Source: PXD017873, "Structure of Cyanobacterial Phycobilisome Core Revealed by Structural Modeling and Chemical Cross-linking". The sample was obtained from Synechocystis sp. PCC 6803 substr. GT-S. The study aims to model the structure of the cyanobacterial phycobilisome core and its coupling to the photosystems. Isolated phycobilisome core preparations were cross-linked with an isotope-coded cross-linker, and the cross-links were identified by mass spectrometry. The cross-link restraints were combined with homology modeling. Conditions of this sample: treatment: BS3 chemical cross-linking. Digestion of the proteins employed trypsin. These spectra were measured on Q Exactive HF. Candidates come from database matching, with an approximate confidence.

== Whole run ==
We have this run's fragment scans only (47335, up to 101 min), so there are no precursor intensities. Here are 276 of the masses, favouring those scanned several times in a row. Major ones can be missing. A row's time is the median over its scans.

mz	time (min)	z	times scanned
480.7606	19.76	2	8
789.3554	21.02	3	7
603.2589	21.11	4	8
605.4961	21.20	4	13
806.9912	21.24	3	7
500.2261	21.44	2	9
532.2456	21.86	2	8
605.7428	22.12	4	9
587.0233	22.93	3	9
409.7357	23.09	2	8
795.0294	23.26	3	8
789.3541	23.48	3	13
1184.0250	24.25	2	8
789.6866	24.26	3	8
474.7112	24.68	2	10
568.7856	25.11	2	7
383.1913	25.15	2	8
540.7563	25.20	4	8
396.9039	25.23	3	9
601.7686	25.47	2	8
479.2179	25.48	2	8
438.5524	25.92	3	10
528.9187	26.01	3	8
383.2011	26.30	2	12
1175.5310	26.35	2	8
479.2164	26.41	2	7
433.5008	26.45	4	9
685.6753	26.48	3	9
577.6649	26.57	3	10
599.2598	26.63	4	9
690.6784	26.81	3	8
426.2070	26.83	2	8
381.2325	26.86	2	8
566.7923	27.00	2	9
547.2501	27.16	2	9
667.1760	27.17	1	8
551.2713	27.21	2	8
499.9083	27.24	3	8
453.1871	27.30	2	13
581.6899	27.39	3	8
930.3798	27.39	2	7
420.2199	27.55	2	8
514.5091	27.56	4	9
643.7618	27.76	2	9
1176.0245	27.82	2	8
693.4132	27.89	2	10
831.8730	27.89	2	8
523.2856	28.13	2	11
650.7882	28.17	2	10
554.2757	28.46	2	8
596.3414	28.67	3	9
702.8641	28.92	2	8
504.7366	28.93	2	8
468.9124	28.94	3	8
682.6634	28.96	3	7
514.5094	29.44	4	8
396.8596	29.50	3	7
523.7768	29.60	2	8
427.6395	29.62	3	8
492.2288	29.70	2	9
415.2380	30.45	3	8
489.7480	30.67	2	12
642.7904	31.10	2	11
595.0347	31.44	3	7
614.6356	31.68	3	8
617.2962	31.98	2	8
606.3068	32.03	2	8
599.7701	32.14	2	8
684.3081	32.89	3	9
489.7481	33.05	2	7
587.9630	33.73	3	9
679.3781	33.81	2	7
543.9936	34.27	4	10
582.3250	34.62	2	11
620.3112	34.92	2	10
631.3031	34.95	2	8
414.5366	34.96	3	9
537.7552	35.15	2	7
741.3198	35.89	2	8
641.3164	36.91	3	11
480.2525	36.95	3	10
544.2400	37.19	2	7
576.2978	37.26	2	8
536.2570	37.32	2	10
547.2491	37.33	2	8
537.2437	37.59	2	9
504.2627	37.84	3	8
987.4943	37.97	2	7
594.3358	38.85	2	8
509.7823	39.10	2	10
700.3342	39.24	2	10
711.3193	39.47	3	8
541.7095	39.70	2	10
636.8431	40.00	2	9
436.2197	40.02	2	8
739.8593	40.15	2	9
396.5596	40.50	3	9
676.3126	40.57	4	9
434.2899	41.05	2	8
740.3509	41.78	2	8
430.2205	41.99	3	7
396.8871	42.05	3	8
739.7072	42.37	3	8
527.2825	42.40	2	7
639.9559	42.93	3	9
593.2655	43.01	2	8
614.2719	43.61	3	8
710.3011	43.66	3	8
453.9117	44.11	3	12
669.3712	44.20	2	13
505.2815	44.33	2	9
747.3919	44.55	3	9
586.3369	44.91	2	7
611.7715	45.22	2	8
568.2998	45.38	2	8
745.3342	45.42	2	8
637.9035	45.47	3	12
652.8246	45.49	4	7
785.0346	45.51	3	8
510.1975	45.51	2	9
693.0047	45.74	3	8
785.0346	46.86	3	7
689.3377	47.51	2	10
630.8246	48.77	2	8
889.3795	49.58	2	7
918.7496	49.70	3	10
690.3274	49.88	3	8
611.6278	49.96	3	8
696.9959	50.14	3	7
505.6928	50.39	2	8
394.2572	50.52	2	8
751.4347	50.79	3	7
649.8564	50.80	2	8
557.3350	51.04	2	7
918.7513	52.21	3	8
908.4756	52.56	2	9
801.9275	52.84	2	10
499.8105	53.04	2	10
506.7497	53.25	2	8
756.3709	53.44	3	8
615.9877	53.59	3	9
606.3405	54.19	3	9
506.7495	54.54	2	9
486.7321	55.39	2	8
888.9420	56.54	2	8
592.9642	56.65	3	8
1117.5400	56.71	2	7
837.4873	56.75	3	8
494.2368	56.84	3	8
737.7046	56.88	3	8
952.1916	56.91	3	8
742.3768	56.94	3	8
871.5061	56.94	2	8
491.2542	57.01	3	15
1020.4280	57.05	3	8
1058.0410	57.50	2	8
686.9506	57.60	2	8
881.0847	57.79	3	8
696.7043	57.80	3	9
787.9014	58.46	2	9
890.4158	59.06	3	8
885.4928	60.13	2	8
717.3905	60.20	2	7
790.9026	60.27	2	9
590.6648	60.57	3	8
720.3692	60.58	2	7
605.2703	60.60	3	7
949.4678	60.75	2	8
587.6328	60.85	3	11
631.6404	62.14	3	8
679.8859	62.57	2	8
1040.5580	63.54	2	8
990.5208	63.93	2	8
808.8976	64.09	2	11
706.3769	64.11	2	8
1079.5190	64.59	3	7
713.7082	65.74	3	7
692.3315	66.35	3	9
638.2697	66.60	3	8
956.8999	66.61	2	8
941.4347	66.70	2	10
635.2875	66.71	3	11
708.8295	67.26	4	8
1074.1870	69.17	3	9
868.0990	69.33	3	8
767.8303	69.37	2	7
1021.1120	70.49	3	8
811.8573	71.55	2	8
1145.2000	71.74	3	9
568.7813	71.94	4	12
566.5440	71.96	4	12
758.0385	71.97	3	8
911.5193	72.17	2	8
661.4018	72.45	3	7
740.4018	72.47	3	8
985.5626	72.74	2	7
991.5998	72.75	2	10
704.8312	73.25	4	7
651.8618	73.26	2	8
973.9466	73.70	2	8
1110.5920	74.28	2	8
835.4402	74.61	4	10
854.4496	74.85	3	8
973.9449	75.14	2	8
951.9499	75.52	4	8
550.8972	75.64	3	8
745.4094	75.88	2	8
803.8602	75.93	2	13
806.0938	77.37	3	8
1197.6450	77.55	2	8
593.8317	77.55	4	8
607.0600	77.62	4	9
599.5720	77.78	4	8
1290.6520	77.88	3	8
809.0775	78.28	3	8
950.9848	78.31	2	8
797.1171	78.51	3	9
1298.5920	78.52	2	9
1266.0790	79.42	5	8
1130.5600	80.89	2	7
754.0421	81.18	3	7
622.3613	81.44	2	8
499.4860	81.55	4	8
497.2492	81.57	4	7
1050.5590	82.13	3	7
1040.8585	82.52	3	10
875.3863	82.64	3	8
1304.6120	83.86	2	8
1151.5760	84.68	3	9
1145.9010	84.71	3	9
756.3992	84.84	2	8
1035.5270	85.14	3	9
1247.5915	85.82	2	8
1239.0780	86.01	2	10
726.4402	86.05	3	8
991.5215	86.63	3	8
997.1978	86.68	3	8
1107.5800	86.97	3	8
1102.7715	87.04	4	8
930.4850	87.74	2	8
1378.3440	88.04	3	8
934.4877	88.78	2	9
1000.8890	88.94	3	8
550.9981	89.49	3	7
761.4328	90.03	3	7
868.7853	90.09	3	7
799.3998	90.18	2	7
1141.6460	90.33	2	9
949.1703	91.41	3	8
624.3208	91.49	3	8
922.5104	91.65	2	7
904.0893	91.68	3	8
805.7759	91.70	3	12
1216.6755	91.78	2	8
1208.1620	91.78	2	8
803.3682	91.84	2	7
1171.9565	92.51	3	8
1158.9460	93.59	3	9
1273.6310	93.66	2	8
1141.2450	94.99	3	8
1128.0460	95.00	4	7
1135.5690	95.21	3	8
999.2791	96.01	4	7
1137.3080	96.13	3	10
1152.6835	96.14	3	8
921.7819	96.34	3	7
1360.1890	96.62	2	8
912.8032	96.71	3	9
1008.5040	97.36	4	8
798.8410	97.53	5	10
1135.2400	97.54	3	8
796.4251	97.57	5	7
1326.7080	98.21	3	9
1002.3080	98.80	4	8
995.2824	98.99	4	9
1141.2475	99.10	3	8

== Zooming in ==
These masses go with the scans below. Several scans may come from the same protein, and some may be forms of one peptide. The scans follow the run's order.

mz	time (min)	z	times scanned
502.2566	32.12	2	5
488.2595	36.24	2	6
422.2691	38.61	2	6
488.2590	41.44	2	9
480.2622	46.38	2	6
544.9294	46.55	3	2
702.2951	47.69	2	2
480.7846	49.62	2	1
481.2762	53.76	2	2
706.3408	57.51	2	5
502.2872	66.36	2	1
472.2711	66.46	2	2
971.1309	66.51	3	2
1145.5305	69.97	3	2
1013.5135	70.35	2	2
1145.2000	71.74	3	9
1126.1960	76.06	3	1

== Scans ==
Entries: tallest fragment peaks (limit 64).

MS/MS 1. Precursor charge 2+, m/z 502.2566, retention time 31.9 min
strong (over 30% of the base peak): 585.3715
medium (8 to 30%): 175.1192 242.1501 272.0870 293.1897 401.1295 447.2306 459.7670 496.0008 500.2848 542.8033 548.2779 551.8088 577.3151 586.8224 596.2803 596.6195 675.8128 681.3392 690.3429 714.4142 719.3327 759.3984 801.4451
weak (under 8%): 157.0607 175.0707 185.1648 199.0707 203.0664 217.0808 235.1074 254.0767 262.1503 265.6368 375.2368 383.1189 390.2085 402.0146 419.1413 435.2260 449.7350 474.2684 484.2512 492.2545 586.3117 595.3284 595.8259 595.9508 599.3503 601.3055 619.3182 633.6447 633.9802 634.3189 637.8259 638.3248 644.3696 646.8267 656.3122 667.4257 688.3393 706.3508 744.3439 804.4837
Top candidate: N(deam)SSEPILSR
Posterior probability: 0.98
Other possibilities: -
Fragment ions: y1 at 175.1192, y2 at 262.1503, y3 at 375.2368, y5 at 585.3715, y5++ at 293.1897, y6 at 714.4142, y7 at 801.4451, b2 at 203.0664, b4 at 419.1413, b3-H2O at 272.0870, b4-H2O at 401.1295, a2 at 175.0707

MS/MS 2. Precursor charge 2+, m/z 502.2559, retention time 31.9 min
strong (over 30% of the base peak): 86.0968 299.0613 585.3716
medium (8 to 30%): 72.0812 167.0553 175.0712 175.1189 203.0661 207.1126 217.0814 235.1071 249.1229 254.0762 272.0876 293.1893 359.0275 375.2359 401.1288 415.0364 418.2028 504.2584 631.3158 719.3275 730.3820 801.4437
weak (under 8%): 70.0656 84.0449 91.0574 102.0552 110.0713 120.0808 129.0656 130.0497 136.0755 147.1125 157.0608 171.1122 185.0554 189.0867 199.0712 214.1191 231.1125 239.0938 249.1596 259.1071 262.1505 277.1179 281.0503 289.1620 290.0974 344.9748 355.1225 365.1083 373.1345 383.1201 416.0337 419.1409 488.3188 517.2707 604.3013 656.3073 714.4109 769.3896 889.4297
The same precursor as scan 1 and at about the same time. The peaks in common include that scan's b4, y1, y2, y3, y5, y5++, y6 and y7.
Top candidate: N(deam)SSEPILSR
Posterior probability: 0.99
Other possibilities: -
Fragment ions: y1 at 175.1189, y2 at 262.1505, y3 at 375.2359, y4 at 488.3188, y5 at 585.3716, y5++ at 293.1893, y6 at 714.4109, y7 at 801.4437, b2 at 203.0661, b3 at 290.0974, b4 at 419.1409, b2-H2O at 185.0554, b3-H2O at 272.0876, b4-H2O at 401.1288, a2 at 175.0712, int SE-CO at 189.0867, int SE-H2O at 199.0712, int SE at 217.0814, immonium P at 70.0656, immonium E-H2O at 84.0449, immonium L/I at 86.0968, immonium E at 102.0552

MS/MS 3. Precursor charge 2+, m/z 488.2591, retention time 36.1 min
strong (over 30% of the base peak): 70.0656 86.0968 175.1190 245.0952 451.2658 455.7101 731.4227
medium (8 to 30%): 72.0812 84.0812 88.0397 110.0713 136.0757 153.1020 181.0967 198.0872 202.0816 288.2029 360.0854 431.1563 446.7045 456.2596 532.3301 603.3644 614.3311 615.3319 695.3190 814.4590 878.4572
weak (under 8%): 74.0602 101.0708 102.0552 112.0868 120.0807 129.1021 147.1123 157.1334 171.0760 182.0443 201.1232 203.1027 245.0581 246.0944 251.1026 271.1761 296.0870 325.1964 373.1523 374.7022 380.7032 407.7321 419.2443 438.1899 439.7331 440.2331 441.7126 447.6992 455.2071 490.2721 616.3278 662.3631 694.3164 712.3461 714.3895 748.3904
Top candidate: PM(ox)QALMLR
Posterior probability: 0.99
Other possibilities: -
Fragment ions: y1 at 175.1190, y2 at 288.2029, y3 at 419.2443, y4 at 532.3301, y5 at 603.3644, y6 at 731.4227, y7 at 878.4572, y7++ at 439.7331, b2 at 245.0952, b3 at 373.1523, y2-NH3 at 271.1761, y6-NH3 at 714.3895, y7-CH4SO at 814.4590, y7-CH4SO++ at 407.7321, b2-CH4SO at 181.0967, p-CH4SO++ at 456.2596, immonium P at 70.0656, immonium L/I at 86.0968, immonium Q at 101.0708, immonium R-NH3 at 112.0868

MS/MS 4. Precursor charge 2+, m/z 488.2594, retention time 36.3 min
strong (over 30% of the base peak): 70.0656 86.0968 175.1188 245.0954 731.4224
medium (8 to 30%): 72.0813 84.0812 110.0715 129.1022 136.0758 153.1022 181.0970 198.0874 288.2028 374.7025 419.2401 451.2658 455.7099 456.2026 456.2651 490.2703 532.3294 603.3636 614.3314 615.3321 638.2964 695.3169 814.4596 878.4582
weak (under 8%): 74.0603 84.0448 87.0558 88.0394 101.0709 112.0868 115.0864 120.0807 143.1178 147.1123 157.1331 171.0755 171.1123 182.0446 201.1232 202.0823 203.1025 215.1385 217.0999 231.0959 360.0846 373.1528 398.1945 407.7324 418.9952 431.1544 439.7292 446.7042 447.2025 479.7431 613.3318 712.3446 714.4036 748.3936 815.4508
The same precursor as scan 3 and at about the same time. The peaks in common include scan 3's y1, y2, y3, y4, y5, y6, y7 and y7++.
Top candidate: PM(ox)QALMLR
Posterior probability: 0.99
Other possibilities: -
Fragment ions: y1 at 175.1188, y2 at 288.2028, y3 at 419.2401, y4 at 532.3294, y5 at 603.3636, y6 at 731.4224, y7 at 878.4582, y7++ at 439.7292, b2 at 245.0954, b3 at 373.1528, y7-CH4SO at 814.4596, y7-CH4SO++ at 407.7324, b2-CH4SO at 181.0970, a2 at 217.0999, p-NH3++ at 479.7431, immonium P at 70.0656, immonium Q-NH3 at 84.0448, immonium L/I at 86.0968, immonium Q at 101.0709, immonium R-NH3 at 112.0868

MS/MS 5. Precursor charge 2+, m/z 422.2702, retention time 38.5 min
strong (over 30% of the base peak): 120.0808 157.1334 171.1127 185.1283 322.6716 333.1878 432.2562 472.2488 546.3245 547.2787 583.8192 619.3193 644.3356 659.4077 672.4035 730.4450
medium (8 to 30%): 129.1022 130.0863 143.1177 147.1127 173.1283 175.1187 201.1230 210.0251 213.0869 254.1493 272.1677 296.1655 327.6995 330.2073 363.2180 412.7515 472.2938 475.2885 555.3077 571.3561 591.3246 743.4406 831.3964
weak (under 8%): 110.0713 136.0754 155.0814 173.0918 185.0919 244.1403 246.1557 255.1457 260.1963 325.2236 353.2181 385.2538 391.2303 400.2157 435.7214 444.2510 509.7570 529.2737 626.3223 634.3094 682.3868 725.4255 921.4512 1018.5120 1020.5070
Top candidate: LALANTLK
Posterior probability: 0.99
Other possibilities: -
Fragment ions: y1 at 147.1127, y2 at 260.1963, y4 at 475.2885, y5 at 546.3245, y6 at 659.4077, y6++ at 330.2073, y7 at 730.4450, b2 at 185.1283, y1-H2O at 129.1022, y1-NH3 at 130.0863, a2 at 157.1334, int LANT at 400.2157

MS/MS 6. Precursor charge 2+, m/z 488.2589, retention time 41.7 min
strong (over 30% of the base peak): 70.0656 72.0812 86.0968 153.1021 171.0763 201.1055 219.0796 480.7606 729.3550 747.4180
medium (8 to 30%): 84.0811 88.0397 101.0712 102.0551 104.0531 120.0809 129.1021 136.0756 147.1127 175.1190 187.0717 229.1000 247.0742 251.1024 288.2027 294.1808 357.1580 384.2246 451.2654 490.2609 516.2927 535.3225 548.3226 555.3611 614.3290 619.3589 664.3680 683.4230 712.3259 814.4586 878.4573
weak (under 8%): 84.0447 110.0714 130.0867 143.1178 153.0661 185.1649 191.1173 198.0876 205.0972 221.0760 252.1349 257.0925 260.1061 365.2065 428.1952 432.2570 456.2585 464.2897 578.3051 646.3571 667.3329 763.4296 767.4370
The same precursor as scan 3, but 6 min later. A modification may sit on another residue here, which would move the fragments between the two sites. Recurring here: that scan's y1, y2 and y7.
Top candidate: PMQALM(ox)LR
Posterior probability: 0.99
Other possibilities: -
Fragment ions: y1 at 175.1190, y2 at 288.2027, y4 at 548.3226, y5 at 619.3589, y6 at 747.4180, y7 at 878.4573, b2 at 229.1000, b3 at 357.1580, b4 at 428.1952, y5-CH4SO at 555.3611, y6-CH4SO at 683.4230, y7-CH4SO at 814.4586, a2 at 201.1055, p-CH4SO++ at 456.2585, immonium P at 70.0656, immonium Q-NH3 at 84.0447, immonium L/I at 86.0968, immonium Q at 101.0712, immonium M at 104.0531

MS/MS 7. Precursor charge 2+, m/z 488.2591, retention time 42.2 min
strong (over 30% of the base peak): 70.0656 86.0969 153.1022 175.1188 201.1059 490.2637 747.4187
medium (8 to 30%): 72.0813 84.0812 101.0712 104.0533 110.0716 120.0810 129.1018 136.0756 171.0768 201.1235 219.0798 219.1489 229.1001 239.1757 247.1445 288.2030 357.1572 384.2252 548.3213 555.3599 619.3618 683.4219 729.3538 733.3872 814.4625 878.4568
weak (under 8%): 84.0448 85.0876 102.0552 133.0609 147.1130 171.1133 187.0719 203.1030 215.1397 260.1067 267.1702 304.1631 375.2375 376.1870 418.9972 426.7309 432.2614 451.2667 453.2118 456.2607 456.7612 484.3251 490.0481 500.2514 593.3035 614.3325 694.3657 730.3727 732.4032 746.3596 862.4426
The same precursor as scan 3, but 6 min later. A modification may sit on another residue here, which would move the fragments between the two sites. Shared peaks include that scan's y1, y2 and y7.
Top candidate: PMQALM(ox)LR
Posterior probability: 0.99
Other possibilities: -
Fragment ions: y1 at 175.1188, y2 at 288.2030, y4 at 548.3213, y5 at 619.3618, y6 at 747.4187, y7 at 878.4568, b2 at 229.1001, b3 at 357.1572, y4-CH4SO at 484.3251, y5-CH4SO at 555.3599, y6-CH4SO at 683.4219, y7-CH4SO at 814.4625, a2 at 201.1059, p-CH4SO++ at 456.2607, int MQ at 260.1067, immonium P at 70.0656, immonium Q-NH3 at 84.0448, immonium L/I at 86.0969, immonium Q at 101.0712, immonium M at 104.0533, p-CH4SO++ isotope at 456.7612

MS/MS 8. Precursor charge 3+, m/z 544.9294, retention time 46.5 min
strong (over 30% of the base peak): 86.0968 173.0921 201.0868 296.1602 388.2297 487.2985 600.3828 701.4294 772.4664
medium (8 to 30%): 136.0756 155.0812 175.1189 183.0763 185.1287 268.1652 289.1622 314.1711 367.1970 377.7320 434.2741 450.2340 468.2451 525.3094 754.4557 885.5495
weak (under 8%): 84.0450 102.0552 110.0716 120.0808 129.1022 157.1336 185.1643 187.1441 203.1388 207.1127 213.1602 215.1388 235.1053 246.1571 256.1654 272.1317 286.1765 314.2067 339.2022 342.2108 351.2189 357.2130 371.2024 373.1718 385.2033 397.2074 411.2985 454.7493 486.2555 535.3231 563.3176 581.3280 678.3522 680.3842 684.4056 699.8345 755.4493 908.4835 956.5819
Top candidate: no reliable match

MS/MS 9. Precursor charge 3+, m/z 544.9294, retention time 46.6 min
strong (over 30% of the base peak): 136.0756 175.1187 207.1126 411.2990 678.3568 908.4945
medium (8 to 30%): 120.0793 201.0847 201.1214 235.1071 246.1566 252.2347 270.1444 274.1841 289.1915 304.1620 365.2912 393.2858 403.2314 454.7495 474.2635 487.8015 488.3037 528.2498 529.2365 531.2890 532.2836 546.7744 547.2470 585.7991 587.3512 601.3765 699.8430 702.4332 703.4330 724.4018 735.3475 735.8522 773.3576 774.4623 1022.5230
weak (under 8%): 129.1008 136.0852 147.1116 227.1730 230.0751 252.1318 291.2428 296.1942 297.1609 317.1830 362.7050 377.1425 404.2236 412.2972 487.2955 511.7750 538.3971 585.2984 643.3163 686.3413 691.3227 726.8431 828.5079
Top candidate: YANDFNPSHIVEAR
Posterior probability: 0.99
Other possibilities: -
Fragment ions: y1 at 175.1187, y2 at 246.1566, y4 at 474.2635, y5 at 587.3512, y6 at 724.4018, y6++ at 362.7050, y8 at 908.4945, y8++ at 454.7495, y9 at 1022.5230, y9++ at 511.7750, y10++ at 585.2984, y12++ at 699.8430, y13++ at 735.3475, b2 at 235.1071, y12-NH3++ at 691.3227, y13-NH3++ at 726.8431, a2 at 207.1126, int EA at 201.0847, int ND at 230.0751, int NDF at 377.1425, immonium F at 120.0793, immonium Y at 136.0756, y10++ isotope at 585.7991, y13++ isotope at 735.8522

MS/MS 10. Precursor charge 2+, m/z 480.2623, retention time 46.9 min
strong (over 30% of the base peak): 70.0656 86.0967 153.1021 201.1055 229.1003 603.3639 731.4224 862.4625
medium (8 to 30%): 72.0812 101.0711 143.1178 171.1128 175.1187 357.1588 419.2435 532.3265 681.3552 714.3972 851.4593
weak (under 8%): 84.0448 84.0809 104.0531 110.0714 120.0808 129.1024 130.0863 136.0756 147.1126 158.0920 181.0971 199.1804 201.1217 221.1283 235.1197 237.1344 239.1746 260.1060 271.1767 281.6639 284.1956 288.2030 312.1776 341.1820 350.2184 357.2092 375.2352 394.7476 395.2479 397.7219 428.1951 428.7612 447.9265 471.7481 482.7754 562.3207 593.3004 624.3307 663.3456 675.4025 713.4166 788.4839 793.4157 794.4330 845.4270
Compared with scan 6, the neutral mass is about 15.99 Da lighter. The peaks in common include scan 6's b2, b3, b4, y1 and y2. Moved by the same mass: that scan's y4 to 532.3265, y5 to 603.3639, y6 to 731.4224, y7 to 862.4625.
Top candidate: PMQALMLR
Posterior probability: 0.99
Other possibilities: -
Fragment ions: y1 at 175.1187, y2 at 288.2030, y3 at 419.2435, y4 at 532.3265, y5 at 603.3639, y6 at 731.4224, y7 at 862.4625, b2 at 229.1003, b3 at 357.1588, b4 at 428.1951, y1-NH3 at 158.0920, y2-NH3 at 271.1767, y6-NH3 at 714.3972, a2 at 201.1055, p-NH3++ at 471.7481, int MQ at 260.1060, immonium P at 70.0656, immonium Q-NH3 at 84.0448, immonium L/I at 86.0967, immonium Q at 101.0711, immonium M at 104.0531

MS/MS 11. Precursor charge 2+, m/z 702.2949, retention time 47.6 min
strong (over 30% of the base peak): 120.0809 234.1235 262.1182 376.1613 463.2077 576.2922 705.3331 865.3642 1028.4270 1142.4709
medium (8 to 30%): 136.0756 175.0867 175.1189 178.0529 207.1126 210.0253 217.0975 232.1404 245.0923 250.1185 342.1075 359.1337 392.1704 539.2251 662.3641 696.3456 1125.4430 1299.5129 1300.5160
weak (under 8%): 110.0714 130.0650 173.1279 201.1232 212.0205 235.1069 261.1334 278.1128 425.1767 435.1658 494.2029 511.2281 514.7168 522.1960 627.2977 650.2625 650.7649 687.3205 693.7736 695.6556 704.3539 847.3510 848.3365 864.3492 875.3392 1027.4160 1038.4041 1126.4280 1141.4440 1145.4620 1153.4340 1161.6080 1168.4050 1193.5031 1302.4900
Top candidate: NFNYC(cam)ELAC(cam)GR
Posterior probability: 0.99
Other possibilities: -
Fragment ions: y1 at 175.1189, y2 at 232.1404, y3 at 392.1704, y4 at 463.2077, y5 at 576.2922, y6 at 705.3331, y7 at 865.3642, y8 at 1028.4270, y8++ at 514.7168, y9 at 1142.4709, b2 at 262.1182, b3 at 376.1613, b4 at 539.2251, y6-H2O at 687.3205, y7-H2O at 847.3510, y7-NH3 at 848.3365, y9-NH3 at 1125.4430, b2-NH3 at 245.0923, b3-NH3 at 359.1337, b4-NH3 at 522.1960, a2 at 234.1235, a4 at 511.2281, int NY-CO at 250.1185, int NY at 278.1128, immonium F at 120.0809, immonium Y at 136.0756

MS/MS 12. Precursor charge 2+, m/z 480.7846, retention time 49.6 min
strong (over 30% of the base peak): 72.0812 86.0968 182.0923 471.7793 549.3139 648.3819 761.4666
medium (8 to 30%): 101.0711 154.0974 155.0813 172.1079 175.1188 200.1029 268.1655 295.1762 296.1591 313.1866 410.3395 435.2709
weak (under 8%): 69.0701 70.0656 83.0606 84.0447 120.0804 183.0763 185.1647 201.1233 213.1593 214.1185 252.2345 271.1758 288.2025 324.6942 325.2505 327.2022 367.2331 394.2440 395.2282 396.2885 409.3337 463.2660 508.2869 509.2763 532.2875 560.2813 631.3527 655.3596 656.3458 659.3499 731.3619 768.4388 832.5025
Top candidate: QAIVNFIR
Posterior probability: 0.99
Other possibilities: -
Fragment ions: y1 at 175.1188, y2 at 288.2025, y3 at 435.2709, y4 at 549.3139, y5 at 648.3819, y5++ at 324.6942, y6 at 761.4666, y7 at 832.5025, b2 at 200.1029, b3 at 313.1866, y2-NH3 at 271.1758, y4-NH3 at 532.2875, y5-NH3 at 631.3527, b2-H2O at 182.0923, b2-NH3 at 183.0763, b3-H2O at 295.1762, b3-NH3 at 296.1591, b4-H2O at 394.2440, b4-NH3 at 395.2282, b5-H2O at 508.2869, b5-NH3 at 509.2763, b6-H2O at 655.3596, b6-NH3 at 656.3458, b7-H2O at 768.4388, a1 at 101.0711, a2 at 172.1079, p-H2O++ at 471.7793, int IV-CO at 185.1647, int IV at 213.1593, int VN at 214.1185, int IVN at 327.2022, immonium V at 72.0812, immonium Q-NH3 at 84.0447, immonium L/I at 86.0968, immonium F at 120.0804

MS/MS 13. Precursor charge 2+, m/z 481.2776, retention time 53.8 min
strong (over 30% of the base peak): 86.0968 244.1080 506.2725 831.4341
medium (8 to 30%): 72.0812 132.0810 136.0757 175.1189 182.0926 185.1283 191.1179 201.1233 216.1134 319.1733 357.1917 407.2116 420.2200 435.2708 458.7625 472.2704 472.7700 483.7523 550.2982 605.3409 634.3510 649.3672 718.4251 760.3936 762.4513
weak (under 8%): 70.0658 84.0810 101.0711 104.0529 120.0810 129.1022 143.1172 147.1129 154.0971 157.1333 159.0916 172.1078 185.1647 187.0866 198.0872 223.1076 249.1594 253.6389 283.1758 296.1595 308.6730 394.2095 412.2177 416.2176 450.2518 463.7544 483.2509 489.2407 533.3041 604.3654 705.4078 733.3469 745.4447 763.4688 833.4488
Compared with scan 12, the neutral mass is about 0.99 Da heavier. Shared peaks include scan 12's y1 and y3. Moved by the same mass: scan 12's y4 to 550.2982, y5 to 649.3672, y6 to 762.4513.
Top candidate: QAIVN(deam)FIR
Posterior probability: 0.85
Other possibilities: -
Fragment ions: y1 at 175.1189, y3 at 435.2708, y4 at 550.2982, y5 at 649.3672, y6 at 762.4513, b2-H2O at 182.0926, b3-NH3 at 296.1595, a1 at 101.0711, a2 at 172.1078, p-H2O++ at 472.2704, immonium V at 72.0812, immonium L/I at 86.0968, immonium F at 120.0810, p-H2O++ isotope at 472.7700

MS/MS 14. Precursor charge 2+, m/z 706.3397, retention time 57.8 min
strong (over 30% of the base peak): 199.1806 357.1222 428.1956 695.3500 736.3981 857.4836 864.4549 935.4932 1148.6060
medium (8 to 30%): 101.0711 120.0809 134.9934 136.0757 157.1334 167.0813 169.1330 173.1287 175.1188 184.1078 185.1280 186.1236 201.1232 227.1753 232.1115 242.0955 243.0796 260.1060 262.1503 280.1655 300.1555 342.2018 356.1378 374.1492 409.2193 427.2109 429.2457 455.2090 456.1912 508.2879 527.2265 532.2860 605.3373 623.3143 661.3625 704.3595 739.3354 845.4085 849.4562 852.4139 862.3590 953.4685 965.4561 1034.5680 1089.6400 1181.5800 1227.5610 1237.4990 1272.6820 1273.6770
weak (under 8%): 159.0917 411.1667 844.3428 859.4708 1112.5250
Top candidate: ALDFTEQMLESK
Posterior probability: 0.90
Other possibilities: -
Fragment ions: y8 at 965.4561, y9 at 1112.5250, y10 at 1227.5610, b2 at 185.1280, b3 at 300.1555, a2 at 157.1334, immonium Q at 101.0711, immonium F at 120.0809

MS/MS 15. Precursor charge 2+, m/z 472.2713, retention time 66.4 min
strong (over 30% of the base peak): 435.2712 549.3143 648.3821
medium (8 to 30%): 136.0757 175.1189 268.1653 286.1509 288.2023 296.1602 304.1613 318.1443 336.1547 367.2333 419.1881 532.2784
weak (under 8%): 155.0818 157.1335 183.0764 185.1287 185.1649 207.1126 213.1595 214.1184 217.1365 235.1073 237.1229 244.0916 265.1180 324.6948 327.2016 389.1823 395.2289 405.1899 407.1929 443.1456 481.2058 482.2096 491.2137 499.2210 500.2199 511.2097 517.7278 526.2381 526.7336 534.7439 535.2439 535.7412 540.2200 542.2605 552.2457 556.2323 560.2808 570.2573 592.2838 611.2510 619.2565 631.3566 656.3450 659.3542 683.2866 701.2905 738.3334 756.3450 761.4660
Relative to scan 12, this peptide measures about 17.03 Da lighter. Shared peaks include that scan's y1, y2, y3, y4, y5, y5++ and y6. Shifted by that mass: scan 12's b2 to 183.0764, b3 to 296.1602.
Top candidate: (pyro)-QAIVNFIR
Posterior probability: 0.99
Other possibilities: -
Fragment ions: y1 at 175.1189, y2 at 288.2023, y3 at 435.2712, y4 at 549.3143, y5 at 648.3821, y5++ at 324.6948, y6 at 761.4660, b2 at 183.0764, b3 at 296.1602, b4 at 395.2289, b6 at 656.3450, y5-NH3 at 631.3566, a2 at 155.0818, a3 at 268.1653, a4 at 367.2333, int AI-CO at 157.1335, int AI at 185.1287, int IV-CO at 185.1649, int IV at 213.1595, int VN at 214.1184, int IVN at 327.2016

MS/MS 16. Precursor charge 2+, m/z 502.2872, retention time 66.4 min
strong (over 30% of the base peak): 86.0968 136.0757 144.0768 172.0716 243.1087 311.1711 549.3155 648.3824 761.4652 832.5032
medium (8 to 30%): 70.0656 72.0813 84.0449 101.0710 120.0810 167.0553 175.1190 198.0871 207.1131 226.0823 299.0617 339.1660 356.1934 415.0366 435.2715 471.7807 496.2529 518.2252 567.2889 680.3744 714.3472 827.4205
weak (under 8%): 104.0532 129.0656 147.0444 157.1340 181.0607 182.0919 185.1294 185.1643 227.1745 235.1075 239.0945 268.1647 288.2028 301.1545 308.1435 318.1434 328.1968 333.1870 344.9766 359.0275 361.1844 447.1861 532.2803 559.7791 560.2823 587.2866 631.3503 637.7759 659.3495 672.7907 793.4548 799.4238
Compared with scan 12, the neutral mass is about 43.01 Da heavier. Shared peaks include scan 12's y1, y2, y3, y4, y5, y6 and y7. Shifted by that mass: that scan's b2 to 243.1087, b3 to 356.1934.
Top candidate: (carb)-QAIVNFIR
Posterior probability: 0.85
Other possibilities: -
Fragment ions: y1 at 175.1190, y2 at 288.2028, y3 at 435.2715, y4 at 549.3155, y5 at 648.3824, y6 at 761.4652, y7 at 832.5032, b1 at 172.0716, b2 at 243.1087, b3 at 356.1934, y5-NH3 at 631.3503, b2-NH3 at 226.0823, b3-NH3 at 339.1660, a1 at 144.0768, a3 at 328.1968, int AI-CO at 157.1340, int AI at 185.1294, int VNF at 361.1844, immonium V at 72.0813, immonium Q-NH3 at 84.0449, immonium L/I at 86.0968, immonium Q at 101.0710, immonium F at 120.0810

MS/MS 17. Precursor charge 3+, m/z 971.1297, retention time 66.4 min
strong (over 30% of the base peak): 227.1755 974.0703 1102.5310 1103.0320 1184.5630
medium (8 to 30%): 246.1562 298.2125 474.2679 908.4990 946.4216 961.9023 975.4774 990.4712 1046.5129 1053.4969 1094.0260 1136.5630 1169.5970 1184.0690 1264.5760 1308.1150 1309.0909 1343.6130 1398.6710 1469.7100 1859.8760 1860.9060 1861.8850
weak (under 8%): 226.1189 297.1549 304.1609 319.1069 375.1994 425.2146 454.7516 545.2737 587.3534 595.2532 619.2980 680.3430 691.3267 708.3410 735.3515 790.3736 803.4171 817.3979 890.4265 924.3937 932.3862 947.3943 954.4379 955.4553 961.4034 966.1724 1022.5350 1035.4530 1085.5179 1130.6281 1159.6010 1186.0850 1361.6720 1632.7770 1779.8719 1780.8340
Against scan 9, the neutral mass is about 1278.60 Da heavier. The peaks in common include scan 9's y2, y4, y5, y8, y8++, y9 and y13++.
Top candidate: LLASC(cam)YPQAQFYANDFNPSHIVEAR
Posterior probability: 0.99
Other possibilities: -
Fragment ions: y2 at 246.1562, y3 at 375.1994, y4 at 474.2679, y5 at 587.3534, y8 at 908.4990, y8++ at 454.7516, y9 at 1022.5350, y10 at 1169.5970, y12 at 1398.6710, y13 at 1469.7100, y13++ at 735.3515, y14 at 1632.7770, y15 at 1779.8719, y15++ at 890.4265, y16++ at 954.4379, y19++ at 1102.5310, y20++ at 1184.0690, b2 at 227.1755, b3 at 298.2125, b5 at 545.2737, b6 at 708.3410, y12-NH3++ at 691.3267, y19-NH3++ at 1094.0260, a6 at 680.3430, int PQA at 297.1549, int ASC(cam) at 319.1069, int PQAQ at 425.2146, y19++ isotope at 1103.0320

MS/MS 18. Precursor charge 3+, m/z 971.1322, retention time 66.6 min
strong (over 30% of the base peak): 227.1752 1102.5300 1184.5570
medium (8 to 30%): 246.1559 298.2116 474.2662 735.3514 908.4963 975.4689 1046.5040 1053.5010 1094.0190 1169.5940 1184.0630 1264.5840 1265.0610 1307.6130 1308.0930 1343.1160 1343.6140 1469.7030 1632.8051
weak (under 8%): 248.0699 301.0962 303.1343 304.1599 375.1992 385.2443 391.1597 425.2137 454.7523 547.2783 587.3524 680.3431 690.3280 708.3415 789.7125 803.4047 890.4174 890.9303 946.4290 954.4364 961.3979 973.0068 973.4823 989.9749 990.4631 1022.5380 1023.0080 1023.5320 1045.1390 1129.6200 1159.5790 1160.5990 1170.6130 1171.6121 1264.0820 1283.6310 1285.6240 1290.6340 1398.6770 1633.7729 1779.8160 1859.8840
Same precursor as scan 17 and at about the same time. Recurring here: that scan's y9, y10, y12, y13, y13++, y15++, y19++ and y20++.
Top candidate: LLASC(cam)YPQAQFYANDFNPSHIVEAR
Posterior probability: 0.99
Other possibilities: -
Fragment ions: y2 at 246.1559, y3 at 375.1992, y4 at 474.2662, y5 at 587.3524, y8 at 908.4963, y8++ at 454.7523, y9 at 1022.5380, y10 at 1169.5940, y12 at 1398.6770, y13 at 1469.7030, y13++ at 735.3514, y15++ at 890.4174, y17++ at 989.9749, y19++ at 1102.5300, y20++ at 1184.0630, y21++ at 1264.0820, y23++ at 1343.1160, b2 at 227.1752, b3 at 298.2116, b4 at 385.2443, b6 at 708.3415, y19-NH3++ at 1094.0190, b6-H2O at 690.3280, a6 at 680.3431, int SC(cam) at 248.0699, int PQAQ at 425.2137, y20++ isotope at 1184.5570, y21++ isotope at 1264.5840, y23++ isotope at 1343.6140

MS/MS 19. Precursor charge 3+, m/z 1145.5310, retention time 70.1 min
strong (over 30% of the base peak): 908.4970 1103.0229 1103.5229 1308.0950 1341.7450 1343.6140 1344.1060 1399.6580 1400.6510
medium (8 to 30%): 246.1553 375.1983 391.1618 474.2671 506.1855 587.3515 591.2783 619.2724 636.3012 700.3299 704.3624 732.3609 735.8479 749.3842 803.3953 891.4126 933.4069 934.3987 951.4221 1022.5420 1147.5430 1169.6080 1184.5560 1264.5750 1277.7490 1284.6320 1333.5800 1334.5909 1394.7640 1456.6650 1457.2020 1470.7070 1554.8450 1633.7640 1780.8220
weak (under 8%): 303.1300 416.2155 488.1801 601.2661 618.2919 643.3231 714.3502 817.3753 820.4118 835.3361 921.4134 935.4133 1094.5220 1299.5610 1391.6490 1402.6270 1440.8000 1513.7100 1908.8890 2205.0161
Against scan 18, the neutral mass is about 523.20 Da heavier. The peaks in common include that scan's y2, y3, y4, y5, y8, y9 and y10.
Top candidate: GYSTNLLASC(cam)YPQAQFYAN(deam)DFNPSHIVEAR
Posterior probability: 0.99
Other possibilities: -
Fragment ions: y2 at 246.1553, y3 at 375.1983, y4 at 474.2671, y5 at 587.3515, y8 at 908.4970, y9 at 1022.5420, y10 at 1169.6080, y11 at 1284.6320, y12 at 1399.6580, y12++ at 700.3299, y13 at 1470.7070, y13++ at 735.8479, y14 at 1633.7640, y14++ at 817.3753, y15 at 1780.8220, y16 at 1908.8890, y19 at 2205.0161, y19++ at 1103.0229, y20++ at 1184.5560, y21++ at 1264.5750, y22++ at 1308.0950, y23++ at 1343.6140, y25++ at 1456.6650, y26++ at 1513.7100, b6 at 636.3012, b7 at 749.3842, b8 at 820.4118, y19-NH3++ at 1094.5220, y22-NH3++ at 1299.5610, y23-H2O++ at 1334.5909, y24-NH3++ at 1391.6490, b4-H2O at 391.1618, b5-NH3 at 506.1855, b6-H2O at 618.2919, b6-NH3 at 619.2724, b7-NH3 at 732.3609, b8-NH3 at 803.3953, int STN at 303.1300, int STNL at 416.2155, y19++ isotope at 1103.5229, y23++ isotope at 1344.1060

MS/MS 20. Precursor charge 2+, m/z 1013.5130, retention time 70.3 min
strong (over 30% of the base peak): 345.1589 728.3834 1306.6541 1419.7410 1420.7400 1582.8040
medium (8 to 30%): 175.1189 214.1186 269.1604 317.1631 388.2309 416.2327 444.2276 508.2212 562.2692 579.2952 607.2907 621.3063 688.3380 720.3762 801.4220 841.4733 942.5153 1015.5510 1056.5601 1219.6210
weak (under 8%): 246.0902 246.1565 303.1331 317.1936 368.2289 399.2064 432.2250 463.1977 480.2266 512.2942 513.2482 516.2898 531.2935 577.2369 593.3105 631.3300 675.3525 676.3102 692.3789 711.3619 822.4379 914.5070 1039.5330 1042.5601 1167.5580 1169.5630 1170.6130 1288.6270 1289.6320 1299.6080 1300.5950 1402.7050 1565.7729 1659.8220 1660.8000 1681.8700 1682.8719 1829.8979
Top candidate: VGGMVYISYNTLPGWAAAR
Posterior probability: 0.99
Other possibilities: -
Fragment ions: y1 at 175.1189, y2 at 246.1565, y3 at 317.1936, y4 at 388.2309, y6 at 631.3300, y7 at 728.3834, y8 at 841.4733, y9 at 942.5153, y10 at 1056.5601, y11 at 1219.6210, y12 at 1306.6541, y13 at 1419.7410, y14 at 1582.8040, y15 at 1681.8700, b3 at 214.1186, b4 at 345.1589, b5 at 444.2276, b6 at 607.2907, b7 at 720.3762, y7-NH3 at 711.3619, y10-NH3 at 1039.5330, y12-NH3 at 1289.6320, y13-NH3 at 1402.7050, y14-NH3 at 1565.7729, b11-H2O at 1167.5580, a4 at 317.1631, a5 at 416.2327, a6 at 579.2952, a7 at 692.3789, int GGM at 246.0902, y13 isotope at 1420.7400, y15 isotope at 1682.8719

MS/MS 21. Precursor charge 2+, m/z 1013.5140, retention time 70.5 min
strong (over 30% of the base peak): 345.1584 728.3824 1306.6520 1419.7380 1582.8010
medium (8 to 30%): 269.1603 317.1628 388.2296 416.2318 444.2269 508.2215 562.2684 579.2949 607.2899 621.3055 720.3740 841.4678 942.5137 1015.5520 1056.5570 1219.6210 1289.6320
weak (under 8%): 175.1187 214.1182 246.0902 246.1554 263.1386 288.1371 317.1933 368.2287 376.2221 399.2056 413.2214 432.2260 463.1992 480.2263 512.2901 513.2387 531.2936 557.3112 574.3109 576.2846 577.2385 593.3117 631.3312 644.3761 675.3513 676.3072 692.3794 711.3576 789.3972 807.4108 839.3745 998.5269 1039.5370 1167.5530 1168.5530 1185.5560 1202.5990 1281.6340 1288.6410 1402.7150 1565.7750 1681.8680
The same precursor as scan 20 and at about the same time. The peaks in common include that scan's y8, y9, y10, y11, y12, y13, y14 and y15.
Top candidate: VGGMVYISYNTLPGWAAAR
Posterior probability: 0.99
Other possibilities: -
Fragment ions: y1 at 175.1187, y2 at 246.1554, y3 at 317.1933, y4 at 388.2296, y5 at 574.3109, y6 at 631.3312, y7 at 728.3824, y8 at 841.4678, y9 at 942.5137, y10 at 1056.5570, y11 at 1219.6210, y12 at 1306.6520, y13 at 1419.7380, y14 at 1582.8010, y15 at 1681.8680, b3 at 214.1182, b4 at 345.1584, b5 at 444.2269, b6 at 607.2899, b7 at 720.3740, b8 at 807.4108, b11 at 1185.5560, y7-NH3 at 711.3576, y10-NH3 at 1039.5370, y11-NH3 at 1202.5990, y12-H2O at 1288.6410, y12-NH3 at 1289.6320, y13-NH3 at 1402.7150, y14-NH3 at 1565.7750, b8-H2O at 789.3972, b11-H2O at 1167.5530, a4 at 317.1628, a5 at 416.2318, a6 at 579.2949, a7 at 692.3794, int GGM at 246.0902, int VY at 263.1386, int GMV at 288.1371, int VYI at 376.2221, b11-H2O isotope at 1168.5530

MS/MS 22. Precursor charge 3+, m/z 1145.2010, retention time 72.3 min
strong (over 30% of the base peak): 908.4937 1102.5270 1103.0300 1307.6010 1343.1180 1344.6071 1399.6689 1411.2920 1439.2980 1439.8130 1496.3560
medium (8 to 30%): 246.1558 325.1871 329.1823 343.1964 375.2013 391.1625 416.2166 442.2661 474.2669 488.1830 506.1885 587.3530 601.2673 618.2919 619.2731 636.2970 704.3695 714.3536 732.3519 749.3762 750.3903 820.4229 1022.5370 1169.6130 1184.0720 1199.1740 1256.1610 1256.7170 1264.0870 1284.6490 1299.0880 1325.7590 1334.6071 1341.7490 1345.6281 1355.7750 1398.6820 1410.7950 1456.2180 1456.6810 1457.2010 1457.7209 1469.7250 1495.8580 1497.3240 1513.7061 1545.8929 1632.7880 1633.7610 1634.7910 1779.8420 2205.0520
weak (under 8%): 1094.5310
Compared with scan 19, the neutral mass is about 0.99 Da lighter. Recurring here: scan 19's y2, y3, y4, y5, y8, y9, y10 and y11. Moved by the same mass, divided by the ion's charge: scan 19's y12 to 1398.6820, y13 to 1469.7250, y14 to 1632.7880, y15 to 1779.8420, y19++ to 1102.5270.
Top candidate: GYSTNLLASC(cam)YPQAQFYANDFNPSHIVEAR
Posterior probability: 0.99
Other possibilities: -
Fragment ions: y2 at 246.1558, y3 at 375.2013, y4 at 474.2669, y5 at 587.3530, y8 at 908.4937, y9 at 1022.5370, y10 at 1169.6130, y11 at 1284.6490, y12 at 1398.6820, y13 at 1469.7250, y14 at 1632.7880, y15 at 1779.8420, y19++ at 1102.5270, y20++ at 1184.0720, y21++ at 1264.0870, y22++ at 1307.6010, y23++ at 1343.1180, y24++ at 1399.6689, y25++ at 1456.2180, b6 at 636.2970, b7 at 749.3762, b8 at 820.4229, y22-NH3++ at 1299.0880, y23-NH3++ at 1334.6071, b4-H2O at 391.1625, b5-NH3 at 506.1885, b6-H2O at 618.2919, b6-NH3 at 619.2731, b7-NH3 at 732.3519, int TNL at 329.1823, int STNL at 416.2166, int TNLL at 442.2661, y19++ isotope at 1103.0300

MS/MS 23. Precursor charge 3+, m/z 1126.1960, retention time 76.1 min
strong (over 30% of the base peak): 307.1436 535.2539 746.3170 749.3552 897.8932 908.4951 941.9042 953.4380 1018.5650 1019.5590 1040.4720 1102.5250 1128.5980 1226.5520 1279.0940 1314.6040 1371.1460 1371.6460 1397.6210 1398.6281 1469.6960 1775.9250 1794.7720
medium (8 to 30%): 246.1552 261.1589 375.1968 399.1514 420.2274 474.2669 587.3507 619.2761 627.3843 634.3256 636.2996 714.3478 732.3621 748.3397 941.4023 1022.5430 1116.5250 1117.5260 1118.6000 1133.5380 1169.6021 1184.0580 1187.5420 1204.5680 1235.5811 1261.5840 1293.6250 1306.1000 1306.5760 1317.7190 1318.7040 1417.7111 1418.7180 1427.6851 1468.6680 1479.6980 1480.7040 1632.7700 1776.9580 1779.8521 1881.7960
Compared with scan 22, this peptide measures about 57.02 Da lighter. Shared peaks include scan 22's y5, y8, y9, y10, y14, y15, y19++ and y20++. Moved by the same mass, divided by the ion's charge: scan 22's y21++ to 1235.5811, y22++ to 1279.0940, y23++ to 1314.6040, y24++ to 1371.1460, y25++ to 1427.6851.
Top candidate: GYSTNLLASCYPQAQFYANDFNPSHIVEAR
Posterior probability: 0.99
Other possibilities: -
Fragment ions: y2 at 246.1552, y3 at 375.1968, y4 at 474.2669, y5 at 587.3507, y8 at 908.4951, y9 at 1022.5430, y10 at 1169.6021, y14 at 1632.7700, y15 at 1779.8521, y19++ at 1102.5250, y20++ at 1184.0580, y21++ at 1235.5811, y22++ at 1279.0940, y23++ at 1314.6040, y24++ at 1371.1460, y25++ at 1427.6851, b6 at 636.2996, b13 at 1398.6281, b14 at 1469.6960, y21-H2O++ at 1226.5520, y23-NH3++ at 1306.1000, b6-NH3 at 619.2761, b7-NH3 at 732.3621, y24++ isotope at 1371.6460

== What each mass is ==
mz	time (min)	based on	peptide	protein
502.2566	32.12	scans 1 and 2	N(deam)SSEPILSR	sll1526
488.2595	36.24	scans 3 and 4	PM(ox)QALMLR	sll1526
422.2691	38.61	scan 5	LALANTLK	sll1526
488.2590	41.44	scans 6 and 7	PMQALM(ox)LR	sll1526
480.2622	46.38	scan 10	PMQALMLR	sll1526
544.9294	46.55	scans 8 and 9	YANDFNPSHIVEAR	sll1526
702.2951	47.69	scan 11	NFNYC(cam)ELAC(cam)GR	sll1526
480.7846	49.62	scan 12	QAIVNFIR	sll1526
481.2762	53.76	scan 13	QAIVN(deam)FIR	sll1526
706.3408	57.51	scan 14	ALDFTEQMLESK	sll1526
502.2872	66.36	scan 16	(carb)-QAIVNFIR	sll1526
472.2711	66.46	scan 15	(pyro)-QAIVNFIR	sll1526
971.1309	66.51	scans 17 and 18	LLASC(cam)YPQAQFYANDFNPSHIVEAR	sll1526
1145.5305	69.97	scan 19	GYSTNLLASC(cam)YPQAQFYAN(deam)DFNPSHIVEAR	sll1526
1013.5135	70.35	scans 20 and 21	VGGMVYISYNTLPGWAAAR	sll1526
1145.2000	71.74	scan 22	GYSTNLLASC(cam)YPQAQFYANDFNPSHIVEAR	sll1526
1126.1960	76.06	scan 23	GYSTNLLASCYPQAQFYANDFNPSHIVEAR	sll1526

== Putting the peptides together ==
- Scans 1, 2, 3, 4, 5, 6, 7, 9, 10, 11, 12, 13, 14, 15, 16, 17, 18, 19, 20, 21, 22 and 23: 10 peptides of Uncharacterized protein sll1526 (sll1526, P74360). These scans cover residues 26-33, 43-83, 130-137, 142-168, 172-180 and 184-195 of its 506 residues.